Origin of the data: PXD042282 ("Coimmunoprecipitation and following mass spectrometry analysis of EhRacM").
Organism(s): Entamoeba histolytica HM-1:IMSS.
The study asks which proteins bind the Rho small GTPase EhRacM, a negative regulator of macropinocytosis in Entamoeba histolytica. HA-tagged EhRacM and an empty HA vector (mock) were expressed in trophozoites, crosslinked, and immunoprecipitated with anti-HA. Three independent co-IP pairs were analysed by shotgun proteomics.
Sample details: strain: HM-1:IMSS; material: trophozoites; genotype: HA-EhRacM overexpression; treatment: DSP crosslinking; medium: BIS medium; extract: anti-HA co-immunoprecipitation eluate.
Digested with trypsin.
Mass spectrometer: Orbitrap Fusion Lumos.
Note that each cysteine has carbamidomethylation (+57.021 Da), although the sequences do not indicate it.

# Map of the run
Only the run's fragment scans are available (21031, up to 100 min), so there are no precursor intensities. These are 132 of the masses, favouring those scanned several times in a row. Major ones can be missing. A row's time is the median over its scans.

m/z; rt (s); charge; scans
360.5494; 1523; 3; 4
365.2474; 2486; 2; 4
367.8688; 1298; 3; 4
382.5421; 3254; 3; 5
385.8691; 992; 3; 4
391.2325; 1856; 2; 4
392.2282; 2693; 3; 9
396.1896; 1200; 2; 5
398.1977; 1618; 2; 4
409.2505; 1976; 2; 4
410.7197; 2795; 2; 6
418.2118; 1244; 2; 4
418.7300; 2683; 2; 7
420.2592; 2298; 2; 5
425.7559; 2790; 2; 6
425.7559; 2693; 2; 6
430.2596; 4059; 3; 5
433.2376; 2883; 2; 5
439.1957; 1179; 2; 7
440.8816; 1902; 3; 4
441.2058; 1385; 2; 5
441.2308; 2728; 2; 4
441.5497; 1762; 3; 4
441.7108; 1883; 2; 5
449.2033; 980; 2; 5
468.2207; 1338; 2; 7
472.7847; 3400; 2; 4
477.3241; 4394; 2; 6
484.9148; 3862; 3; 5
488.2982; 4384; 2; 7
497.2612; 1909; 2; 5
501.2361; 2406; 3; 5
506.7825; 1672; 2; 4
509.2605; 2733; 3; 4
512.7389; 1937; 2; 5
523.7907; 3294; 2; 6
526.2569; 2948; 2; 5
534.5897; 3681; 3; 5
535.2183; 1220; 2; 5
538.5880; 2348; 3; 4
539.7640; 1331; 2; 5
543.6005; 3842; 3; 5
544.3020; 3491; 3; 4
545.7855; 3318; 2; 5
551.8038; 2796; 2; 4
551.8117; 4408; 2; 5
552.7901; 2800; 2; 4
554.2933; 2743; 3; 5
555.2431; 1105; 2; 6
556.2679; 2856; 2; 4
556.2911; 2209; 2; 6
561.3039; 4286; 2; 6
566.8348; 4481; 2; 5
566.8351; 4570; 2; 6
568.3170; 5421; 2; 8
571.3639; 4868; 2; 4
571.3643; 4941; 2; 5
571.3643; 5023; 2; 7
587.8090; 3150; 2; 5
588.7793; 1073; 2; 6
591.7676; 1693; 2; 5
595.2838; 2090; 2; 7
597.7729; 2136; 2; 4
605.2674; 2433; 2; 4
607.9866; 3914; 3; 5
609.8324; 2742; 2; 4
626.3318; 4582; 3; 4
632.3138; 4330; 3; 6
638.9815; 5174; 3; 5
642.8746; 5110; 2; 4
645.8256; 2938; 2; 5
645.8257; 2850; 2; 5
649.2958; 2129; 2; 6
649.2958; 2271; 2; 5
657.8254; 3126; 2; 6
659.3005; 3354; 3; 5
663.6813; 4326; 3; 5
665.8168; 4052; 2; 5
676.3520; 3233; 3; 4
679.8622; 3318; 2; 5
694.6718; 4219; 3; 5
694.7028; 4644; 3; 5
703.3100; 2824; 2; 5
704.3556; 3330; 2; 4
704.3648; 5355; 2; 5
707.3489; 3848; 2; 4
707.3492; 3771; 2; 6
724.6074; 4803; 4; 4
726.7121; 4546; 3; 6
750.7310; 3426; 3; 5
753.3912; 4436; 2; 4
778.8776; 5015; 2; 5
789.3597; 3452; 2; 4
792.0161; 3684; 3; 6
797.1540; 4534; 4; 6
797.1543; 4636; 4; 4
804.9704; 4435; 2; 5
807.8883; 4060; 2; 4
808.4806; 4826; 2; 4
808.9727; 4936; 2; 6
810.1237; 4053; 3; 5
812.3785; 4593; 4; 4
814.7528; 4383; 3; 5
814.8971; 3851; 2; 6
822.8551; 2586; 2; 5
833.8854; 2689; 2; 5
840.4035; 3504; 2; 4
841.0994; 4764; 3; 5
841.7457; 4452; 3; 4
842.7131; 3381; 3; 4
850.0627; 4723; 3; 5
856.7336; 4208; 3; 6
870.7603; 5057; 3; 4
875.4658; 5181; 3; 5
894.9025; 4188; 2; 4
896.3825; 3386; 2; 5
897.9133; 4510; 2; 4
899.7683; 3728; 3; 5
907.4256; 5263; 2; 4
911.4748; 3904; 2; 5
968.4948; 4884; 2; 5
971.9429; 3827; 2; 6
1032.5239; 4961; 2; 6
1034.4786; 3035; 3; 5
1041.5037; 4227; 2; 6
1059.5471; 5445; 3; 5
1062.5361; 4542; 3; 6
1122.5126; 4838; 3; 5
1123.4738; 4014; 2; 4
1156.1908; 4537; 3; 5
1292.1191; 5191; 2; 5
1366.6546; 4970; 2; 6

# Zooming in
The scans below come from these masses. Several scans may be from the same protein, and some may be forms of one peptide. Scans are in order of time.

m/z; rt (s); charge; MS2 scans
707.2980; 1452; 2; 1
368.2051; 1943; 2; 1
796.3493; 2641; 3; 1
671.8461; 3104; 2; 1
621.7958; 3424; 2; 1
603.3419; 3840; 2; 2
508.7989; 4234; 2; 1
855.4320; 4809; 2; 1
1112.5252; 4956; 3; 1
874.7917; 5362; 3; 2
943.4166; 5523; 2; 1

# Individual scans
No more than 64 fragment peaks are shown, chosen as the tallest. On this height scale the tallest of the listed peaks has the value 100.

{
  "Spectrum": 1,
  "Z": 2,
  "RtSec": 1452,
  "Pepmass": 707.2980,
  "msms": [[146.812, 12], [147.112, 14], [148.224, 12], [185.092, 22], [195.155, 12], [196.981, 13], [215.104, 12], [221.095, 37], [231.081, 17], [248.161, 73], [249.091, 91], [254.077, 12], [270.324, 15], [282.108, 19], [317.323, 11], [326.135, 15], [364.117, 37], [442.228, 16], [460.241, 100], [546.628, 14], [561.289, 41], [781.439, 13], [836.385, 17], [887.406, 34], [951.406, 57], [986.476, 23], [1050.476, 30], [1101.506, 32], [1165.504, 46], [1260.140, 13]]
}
Call: M[Oxidation]TDVDQM[Oxidation]TPDTK
Confidence in the match: almost certain
Source protein: Protein SCAI (EHI_186790, C4LVP6)
Labelled peaks: 147.112 y(1), 185.092 b(2)-CH4SO, 215.104 internal-DV, 221.095 a(2), 231.081 b(2)-H2O, 248.161 y(2), 249.091 b(2), 364.117 b(3), 442.228 y(4)-H2O, 460.241 y(4), 561.289 y(5), 836.385 y(7), 887.406 y(8)-CH4SO, 951.406 y(8), 986.476 y(9)-CH4SO, 1050.476 y(9), 1101.506 y(10)-CH4SO, 1165.504 y(10)

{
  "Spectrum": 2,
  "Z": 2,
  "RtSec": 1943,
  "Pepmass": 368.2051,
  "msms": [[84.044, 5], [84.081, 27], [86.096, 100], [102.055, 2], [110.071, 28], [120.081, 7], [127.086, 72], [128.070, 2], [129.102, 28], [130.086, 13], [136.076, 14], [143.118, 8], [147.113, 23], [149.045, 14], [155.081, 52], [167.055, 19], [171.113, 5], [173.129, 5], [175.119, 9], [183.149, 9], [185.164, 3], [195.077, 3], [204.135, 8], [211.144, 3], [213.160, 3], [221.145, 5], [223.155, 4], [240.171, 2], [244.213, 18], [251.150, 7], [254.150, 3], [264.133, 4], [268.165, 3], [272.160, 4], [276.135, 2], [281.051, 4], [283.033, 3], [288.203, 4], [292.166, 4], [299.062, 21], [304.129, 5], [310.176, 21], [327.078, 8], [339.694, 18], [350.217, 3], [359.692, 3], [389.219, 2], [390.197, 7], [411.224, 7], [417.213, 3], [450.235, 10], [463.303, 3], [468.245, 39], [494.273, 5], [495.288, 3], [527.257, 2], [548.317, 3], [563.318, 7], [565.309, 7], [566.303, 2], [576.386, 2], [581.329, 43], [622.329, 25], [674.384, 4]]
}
Call: GPLGTYK
Confidence in the match: almost certain
Source protein: Wntless-like transmembrane domain-containing protein (EHI_049350, C4LUD7)
Labelled peaks: 84.081 immonium K-NH3, 86.096 immonium L/I, 127.086 a(2), 129.102 y(1)-H2O, 130.086 y(1)-NH3, 136.076 immonium Y, 143.118 internal-LG-CO, 147.113 y(1), 155.081 b(2), 171.113 internal-LG, 183.149 internal-PL-CO, 211.144 internal-PL, 240.171 a(3), 254.150 internal-LGT-H2O, 268.165 b(3), 272.160 internal-LGT, 292.166 y(2)-H2O, 310.176 y(2), 339.694 y(6)(2+), 359.692 prec-NH3(2+), 411.224 y(3), 450.235 y(4)-H2O, 468.245 y(4), 563.318 y(5)-H2O, 581.329 y(5)

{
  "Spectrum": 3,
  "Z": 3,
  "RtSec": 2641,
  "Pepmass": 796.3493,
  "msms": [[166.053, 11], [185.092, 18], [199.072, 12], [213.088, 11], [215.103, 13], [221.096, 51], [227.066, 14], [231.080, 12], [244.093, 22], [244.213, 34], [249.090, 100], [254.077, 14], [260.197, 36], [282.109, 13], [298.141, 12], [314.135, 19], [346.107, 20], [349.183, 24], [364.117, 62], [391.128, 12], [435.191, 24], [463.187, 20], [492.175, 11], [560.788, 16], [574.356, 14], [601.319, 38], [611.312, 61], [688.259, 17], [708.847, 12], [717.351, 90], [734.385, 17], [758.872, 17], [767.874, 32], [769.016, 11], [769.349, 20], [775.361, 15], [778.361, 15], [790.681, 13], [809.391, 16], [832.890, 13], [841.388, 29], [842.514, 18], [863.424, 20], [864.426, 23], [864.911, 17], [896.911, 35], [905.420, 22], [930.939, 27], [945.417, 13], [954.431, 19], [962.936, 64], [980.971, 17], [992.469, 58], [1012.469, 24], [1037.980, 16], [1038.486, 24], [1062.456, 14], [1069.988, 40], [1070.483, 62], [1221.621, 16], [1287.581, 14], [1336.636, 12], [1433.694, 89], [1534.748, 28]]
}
Against scan 1, the neutral mass is about 973.44 Da heavier. The peaks in common include scan 1's b(2) and b(3). Shifted by that mass: that scan's y(2) to 1221.621 (y(10) here), y(4) to 1433.694 (y(12) here), y(5) to 1534.748 (y(13) here).
Call: M[Oxidation]TDVDQM[Oxidation]TPDTKEECSNLLK
Confidence in the match: almost certain
Source protein: Protein SCAI (EHI_186790, C4LVP6)
Labelled peaks: 185.092 b(2)-CH4SO, 213.088 internal-PD, 215.103 internal-DV, 221.096 a(2), 231.080 b(2)-H2O, 244.093 internal-DQ, 249.090 b(2), 260.197 y(2), 314.135 internal-TPD, 346.107 b(3)-H2O, 364.117 b(3), 391.128 internal-DQM[Oxidation], 435.191 a(4), 463.187 b(4), 492.175 internal-DQM[Oxidation]T, 560.788 y(9)(2+), 574.356 y(5), 611.312 y(10)(2+), 688.259 b(6)-H2O, 717.351 y(12)(2+), 734.385 y(6), 758.872 y(13)-H2O(2+), 767.874 y(13)(2+), 790.681 prec-NH3(3+), 809.391 y(14)-CH4SO(2+), 841.388 y(14)(2+), 863.424 y(7), 896.911 y(15)-NH3(2+), 905.420 y(15)(2+), 930.939 y(16)-CH4SO(2+), 954.431 y(16)-NH3(2+), 962.936 y(16)(2+), 992.469 y(8), 1012.469 y(17)(2+), 1037.980 y(18)-CH4SO(2+), 1038.486 y(18)-CH4SO(2+) M+1, 1069.988 y(18)(2+), 1070.483 y(18)(2+) M+1, 1221.621 y(10), 1336.636 y(11), 1433.694 y(12), 1534.748 y(13)

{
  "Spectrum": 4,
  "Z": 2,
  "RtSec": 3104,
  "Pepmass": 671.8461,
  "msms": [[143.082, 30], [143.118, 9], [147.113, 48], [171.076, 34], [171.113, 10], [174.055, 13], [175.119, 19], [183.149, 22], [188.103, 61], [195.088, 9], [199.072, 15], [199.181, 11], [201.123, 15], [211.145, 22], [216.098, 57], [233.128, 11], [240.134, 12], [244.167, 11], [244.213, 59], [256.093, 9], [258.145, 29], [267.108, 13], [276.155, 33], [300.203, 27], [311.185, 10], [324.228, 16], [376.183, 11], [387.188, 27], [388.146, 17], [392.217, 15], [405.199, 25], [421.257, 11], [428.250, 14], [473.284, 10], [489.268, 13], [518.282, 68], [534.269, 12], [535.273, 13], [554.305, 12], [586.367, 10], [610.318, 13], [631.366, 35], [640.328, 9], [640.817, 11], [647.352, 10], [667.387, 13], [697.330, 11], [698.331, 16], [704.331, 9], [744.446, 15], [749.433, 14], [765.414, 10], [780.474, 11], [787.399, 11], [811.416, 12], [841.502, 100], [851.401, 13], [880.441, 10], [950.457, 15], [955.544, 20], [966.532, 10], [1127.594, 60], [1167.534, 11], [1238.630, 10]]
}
Call: NTGDNPLIIEEK
Confidence in the match: almost certain
Source protein: Wntless-like transmembrane domain-containing protein (EHI_049350, C4LUD7)
Labelled peaks: 147.113 y(1), 183.149 internal-PL-CO, 188.103 a(2), 199.072 b(2)-NH3, 211.145 internal-PL, 216.098 b(2), 256.093 b(3)-NH3, 258.145 y(2)-H2O, 276.155 y(2), 324.228 internal-PLI, 387.188 y(3)-H2O, 388.146 b(4), 405.199 y(3), 421.257 y(7)(2+), 518.282 y(4), 631.366 y(5), 744.446 y(6), 841.502 y(7), 955.544 y(8), 1127.594 y(10)
Looks chimeric with: IGM[Oxidation]M[Oxidation]DYLLNDK/2 at m/z 672.81, with 171.113 b(2), 376.183 y(3), 489.268 y(4), 765.414 y(6), 880.441 y(7)

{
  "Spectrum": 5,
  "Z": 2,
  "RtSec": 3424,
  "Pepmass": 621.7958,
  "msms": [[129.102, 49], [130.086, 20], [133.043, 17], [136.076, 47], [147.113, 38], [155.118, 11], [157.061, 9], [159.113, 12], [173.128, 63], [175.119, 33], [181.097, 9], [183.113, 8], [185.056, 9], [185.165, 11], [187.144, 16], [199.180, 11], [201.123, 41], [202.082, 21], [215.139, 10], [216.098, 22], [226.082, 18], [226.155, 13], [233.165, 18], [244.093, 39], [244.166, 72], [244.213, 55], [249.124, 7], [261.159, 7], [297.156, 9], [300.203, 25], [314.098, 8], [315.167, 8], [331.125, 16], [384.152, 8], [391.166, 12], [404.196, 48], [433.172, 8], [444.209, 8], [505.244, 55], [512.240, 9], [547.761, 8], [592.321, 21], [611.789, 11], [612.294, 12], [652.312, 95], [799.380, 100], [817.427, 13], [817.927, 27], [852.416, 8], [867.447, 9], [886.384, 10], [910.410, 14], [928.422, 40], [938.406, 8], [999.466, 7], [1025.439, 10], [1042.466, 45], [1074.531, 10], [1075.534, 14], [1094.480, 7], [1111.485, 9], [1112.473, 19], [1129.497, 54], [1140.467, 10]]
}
Call: LSNEFFTCPK
Confidence in the match: almost certain
Source protein: Protein SCAI (EHI_186790, C4LVP6)
Labelled peaks: 129.102 y(1)-H2O, 130.086 y(1)-NH3, 133.043 immonium C(cam), 147.113 y(1), 173.128 a(2), 183.113 b(2)-H2O, 201.123 b(2), 202.082 internal-SN, 216.098 internal-NE-CO, 226.082 internal-NE-H2O, 226.155 y(2)-H2O, 244.093 internal-NE, 244.166 y(2), 249.124 internal-FT, 297.156 b(3)-H2O, 315.167 b(3), 331.125 internal-SNE, 404.196 y(3), 444.209 b(4), 505.244 y(4), 652.312 y(5), 799.380 y(6), 910.410 y(7)-H2O, 928.422 y(7), 1025.439 y(8)-NH3, 1042.466 y(8), 1111.485 y(9)-H2O, 1112.473 y(9)-NH3, 1129.497 y(9)

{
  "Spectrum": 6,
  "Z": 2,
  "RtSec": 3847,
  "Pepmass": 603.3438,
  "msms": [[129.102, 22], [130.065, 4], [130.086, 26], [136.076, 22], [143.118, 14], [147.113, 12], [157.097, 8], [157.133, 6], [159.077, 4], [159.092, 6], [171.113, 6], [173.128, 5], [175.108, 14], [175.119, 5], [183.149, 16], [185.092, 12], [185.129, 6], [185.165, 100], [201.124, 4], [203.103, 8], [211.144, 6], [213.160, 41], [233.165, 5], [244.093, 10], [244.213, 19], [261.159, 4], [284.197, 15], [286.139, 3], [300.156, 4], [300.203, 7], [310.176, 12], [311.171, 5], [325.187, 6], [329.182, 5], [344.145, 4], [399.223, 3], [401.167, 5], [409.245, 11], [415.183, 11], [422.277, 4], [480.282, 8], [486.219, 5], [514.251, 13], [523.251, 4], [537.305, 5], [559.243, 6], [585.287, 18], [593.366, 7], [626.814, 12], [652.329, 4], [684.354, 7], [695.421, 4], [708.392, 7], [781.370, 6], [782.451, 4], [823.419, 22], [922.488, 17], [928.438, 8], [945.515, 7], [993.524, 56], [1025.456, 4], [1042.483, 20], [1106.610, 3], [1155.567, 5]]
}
Call: VIAVDDLAVYK
Confidence in the match: almost certain
Source protein: Wntless-like transmembrane domain-containing protein (EHI_049350, C4LUD7)
Labelled peaks: 129.102 y(1)-H2O, 130.086 y(1)-NH3, 136.076 immonium Y, 143.118 internal-AV-CO, 147.113 y(1), 157.133 internal-IA-CO, 171.113 internal-AV, 185.129 internal-IA, 185.165 a(2), 213.160 b(2), 284.197 b(3), 286.139 internal-AVD, 300.156 internal-DLA, 310.176 y(2), 344.145 internal-DDL, 399.223 internal-IAVD, 401.167 internal-AVDD, 409.245 y(3), 415.183 internal-DDLA, 480.282 y(4), 593.366 y(5), 708.392 y(6), 823.419 y(7), 922.488 y(8), 993.524 y(9), 1106.610 y(10)

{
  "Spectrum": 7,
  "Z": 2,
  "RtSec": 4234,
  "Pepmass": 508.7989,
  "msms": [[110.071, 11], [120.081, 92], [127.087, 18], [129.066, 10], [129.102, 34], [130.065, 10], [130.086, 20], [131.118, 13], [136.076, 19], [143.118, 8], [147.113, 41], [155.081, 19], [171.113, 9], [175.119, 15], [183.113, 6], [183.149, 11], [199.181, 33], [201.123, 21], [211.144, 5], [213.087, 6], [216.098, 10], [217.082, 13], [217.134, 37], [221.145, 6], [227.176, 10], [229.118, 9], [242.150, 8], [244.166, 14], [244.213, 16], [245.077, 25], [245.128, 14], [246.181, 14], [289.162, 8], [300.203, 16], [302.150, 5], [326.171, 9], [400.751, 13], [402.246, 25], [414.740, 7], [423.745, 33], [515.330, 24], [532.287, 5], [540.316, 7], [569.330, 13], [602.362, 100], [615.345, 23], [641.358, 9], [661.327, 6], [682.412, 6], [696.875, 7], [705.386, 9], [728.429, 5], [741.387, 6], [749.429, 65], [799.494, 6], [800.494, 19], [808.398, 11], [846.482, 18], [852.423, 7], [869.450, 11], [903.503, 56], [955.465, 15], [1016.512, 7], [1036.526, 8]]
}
Call: IGPFSILNR
Confidence in the match: almost certain
Source protein: Wntless-like transmembrane domain-containing protein (EHI_049350, C4LUD7)
Labelled peaks: 120.081 immonium F, 127.087 internal-GP-CO, 143.118 a(2), 155.081 internal-GP, 171.113 b(2), 175.119 y(1), 183.113 internal-SI-H2O, 199.181 internal-IL-CO, 201.123 internal-SI, 217.134 internal-PF-CO, 227.176 internal-IL, 245.128 internal-PF, 289.162 y(2), 302.150 internal-GPF, 402.246 y(3), 414.740 y(7)-H2O(2+), 423.745 y(7)(2+), 515.330 y(4), 602.362 y(5), 615.345 b(6), 728.429 b(7), 749.429 y(6), 846.482 y(7), 903.503 y(8)

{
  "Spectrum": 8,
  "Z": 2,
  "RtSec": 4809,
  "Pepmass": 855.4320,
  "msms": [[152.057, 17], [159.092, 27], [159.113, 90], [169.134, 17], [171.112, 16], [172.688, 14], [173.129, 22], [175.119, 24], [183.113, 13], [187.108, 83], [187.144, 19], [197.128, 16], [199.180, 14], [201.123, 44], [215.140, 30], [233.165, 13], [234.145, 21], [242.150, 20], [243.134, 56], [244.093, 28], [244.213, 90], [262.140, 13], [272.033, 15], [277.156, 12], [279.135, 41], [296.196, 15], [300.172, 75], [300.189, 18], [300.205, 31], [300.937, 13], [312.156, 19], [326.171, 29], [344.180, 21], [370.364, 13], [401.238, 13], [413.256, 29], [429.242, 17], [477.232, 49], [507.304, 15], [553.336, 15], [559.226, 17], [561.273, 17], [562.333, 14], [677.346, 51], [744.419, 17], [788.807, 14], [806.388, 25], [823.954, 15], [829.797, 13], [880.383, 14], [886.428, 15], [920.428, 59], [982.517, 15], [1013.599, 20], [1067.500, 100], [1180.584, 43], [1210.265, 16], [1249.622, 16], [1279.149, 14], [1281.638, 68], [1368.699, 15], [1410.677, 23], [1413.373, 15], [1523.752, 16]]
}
Call: SVLETLFNESIDQSK
Confidence in the match: almost certain
Source protein: WD domain containing protein (EHI_178860, C4LUV0)
Labelled peaks: 159.113 a(2), 187.108 b(2), 234.145 y(2), 300.189 b(3), 326.171 internal-LET-H2O, 344.180 internal-LET, 477.232 y(4), 677.346 y(6), 806.388 y(7), 920.428 y(8), 1067.500 y(9), 1180.584 y(10), 1281.638 y(11), 1410.677 y(12), 1523.752 y(13)

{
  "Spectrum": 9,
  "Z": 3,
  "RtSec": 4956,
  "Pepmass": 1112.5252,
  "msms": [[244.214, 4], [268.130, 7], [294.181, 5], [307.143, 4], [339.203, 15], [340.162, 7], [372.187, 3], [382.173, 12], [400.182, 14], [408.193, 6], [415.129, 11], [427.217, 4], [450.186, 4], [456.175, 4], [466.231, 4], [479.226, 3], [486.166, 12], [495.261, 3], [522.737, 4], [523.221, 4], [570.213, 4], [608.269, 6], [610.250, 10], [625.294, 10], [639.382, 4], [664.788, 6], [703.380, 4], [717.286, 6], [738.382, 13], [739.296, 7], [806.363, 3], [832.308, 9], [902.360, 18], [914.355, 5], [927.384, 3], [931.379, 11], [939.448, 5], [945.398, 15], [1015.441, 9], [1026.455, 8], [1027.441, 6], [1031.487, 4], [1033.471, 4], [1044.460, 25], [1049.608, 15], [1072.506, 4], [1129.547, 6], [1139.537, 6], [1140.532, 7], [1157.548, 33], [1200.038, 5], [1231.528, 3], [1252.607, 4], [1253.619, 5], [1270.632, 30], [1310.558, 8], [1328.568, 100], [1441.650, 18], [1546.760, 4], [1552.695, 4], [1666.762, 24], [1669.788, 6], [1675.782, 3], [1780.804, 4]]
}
Call: LPGDADNFDVLLPTSNPQIPSEIYESDTCK
Confidence in the match: almost certain
Source protein: Protein SCAI (EHI_186790, C4LVP6)
Labelled peaks: 307.143 y(2), 339.203 internal-PQI, 340.162 internal-NPQ, 400.182 internal-PTSN, 408.193 y(3), 427.217 internal-IPSE, 456.175 internal-PGDAD, 523.221 y(4), 570.213 internal-PGDADN, 610.250 y(5), 625.294 internal-PTSNPQ, 664.788 y(11)(2+), 739.296 y(6), 902.360 y(7), 927.384 b(9)-H2O, 945.398 b(9), 1015.441 y(8), 1026.455 b(10)-H2O, 1027.441 b(10)-NH3, 1033.471 y(18)(2+), 1044.460 b(10), 1129.547 a(11), 1139.537 b(11)-H2O, 1140.532 b(11)-NH3, 1157.548 b(11), 1231.528 y(10), 1252.607 b(12)-H2O, 1253.619 y(22)(2+), 1270.632 b(12), 1310.558 y(11)-H2O, 1328.568 y(11), 1441.650 y(12), 1552.695 y(13)-NH3, 1666.762 y(14), 1669.788 b(16), 1780.804 y(15)

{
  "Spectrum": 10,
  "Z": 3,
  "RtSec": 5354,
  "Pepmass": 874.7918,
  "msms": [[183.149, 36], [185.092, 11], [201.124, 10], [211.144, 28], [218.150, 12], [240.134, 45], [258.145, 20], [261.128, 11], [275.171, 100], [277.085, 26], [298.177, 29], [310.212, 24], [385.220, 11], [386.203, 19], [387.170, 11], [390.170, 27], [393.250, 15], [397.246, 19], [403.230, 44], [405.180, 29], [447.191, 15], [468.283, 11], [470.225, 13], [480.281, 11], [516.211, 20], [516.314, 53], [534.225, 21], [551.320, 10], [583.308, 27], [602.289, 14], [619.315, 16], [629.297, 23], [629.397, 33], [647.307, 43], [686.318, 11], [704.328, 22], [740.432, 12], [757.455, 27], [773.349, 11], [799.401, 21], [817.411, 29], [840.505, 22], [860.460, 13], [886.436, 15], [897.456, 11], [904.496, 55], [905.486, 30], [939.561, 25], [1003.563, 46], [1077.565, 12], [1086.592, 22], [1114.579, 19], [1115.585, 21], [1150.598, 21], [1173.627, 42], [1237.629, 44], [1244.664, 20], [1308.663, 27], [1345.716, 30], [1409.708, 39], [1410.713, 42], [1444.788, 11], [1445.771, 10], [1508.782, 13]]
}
Call: MTTNITEIIPLSESNQLIIYSNK
Confidence in the match: less likely
Source protein: Uncharacterized protein (EHI_194350, C4LZU9), if the peptide is right
Labelled peaks: 773.349 b(7)-H2O, 886.436 b(8)-H2O, 1086.592 a(10), 1114.579 b(10), 1115.585 b(10) M+1, 1308.663 y(11), 1508.782 y(13)

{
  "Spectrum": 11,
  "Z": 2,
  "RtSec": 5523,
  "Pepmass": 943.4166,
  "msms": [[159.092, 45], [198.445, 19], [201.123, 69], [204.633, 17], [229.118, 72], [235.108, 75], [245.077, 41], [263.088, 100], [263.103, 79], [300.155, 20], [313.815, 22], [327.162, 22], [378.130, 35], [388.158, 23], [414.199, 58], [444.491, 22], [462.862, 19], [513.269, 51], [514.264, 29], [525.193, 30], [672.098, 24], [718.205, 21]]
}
Call: DLANVLSNSNWFDFDE
Confidence in the match: highly likely
Source protein: Protein SCAI (EHI_186790, C4LVP6)
Labelled peaks: 159.092 immonium W, 201.123 a(2), 229.118 b(2), 235.108 internal-FD-CO, 245.077 y(2)-H2O, 263.088 y(2), 263.103 internal-FD, 300.155 b(3), 378.130 internal-DFD, 414.199 b(4), 513.269 b(5)

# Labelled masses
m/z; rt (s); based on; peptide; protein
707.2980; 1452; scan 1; M[Oxidation]TDVDQM[Oxidation]TPDTK; Protein SCAI (C4LVP6)
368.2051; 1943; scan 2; GPLGTYK; Wntless-like transmembrane domain-containing protein (C4LUD7)
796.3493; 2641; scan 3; M[Oxidation]TDVDQM[Oxidation]TPDTKEECSNLLK; Protein SCAI (C4LVP6)
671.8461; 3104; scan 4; NTGDNPLIIEEK; Wntless-like transmembrane domain-containing protein (C4LUD7)
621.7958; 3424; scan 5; LSNEFFTCPK; Protein SCAI (C4LVP6)
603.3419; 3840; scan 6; VIAVDDLAVYK; Wntless-like transmembrane domain-containing protein (C4LUD7)
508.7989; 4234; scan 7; IGPFSILNR; Wntless-like transmembrane domain-containing protein (C4LUD7)
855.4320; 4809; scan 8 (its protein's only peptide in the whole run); SVLETLFNESIDQSK; WD domain containing protein (C4LUV0) (rests on one peptide)
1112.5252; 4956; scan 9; LPGDADNFDVLLPTSNPQIPSEIYESDTCK; Protein SCAI (C4LVP6)
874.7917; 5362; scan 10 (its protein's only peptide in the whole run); MTTNITEIIPLSESNQLIIYSNK (only a guess); Uncharacterized protein (C4LZU9), if the peptide is right (rests on one peptide)
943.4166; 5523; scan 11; DLANVLSNSNWFDFDE; Protein SCAI (C4LVP6)

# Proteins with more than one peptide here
- Scans 1, 3, 5, 9 and 11: 5 peptides of Protein SCAI (EHI_186790, C4LVP6). These scans cover residues 443-462, 468-477, 510-539 and 544-559 of its 559 residues.
- Scans 2, 4, 6 and 7: 4 peptides of Wntless-like transmembrane domain-containing protein (EHI_049350, C4LUD7). These scans cover residues 108-123, 156-167 and 480-490 of its 538 residues.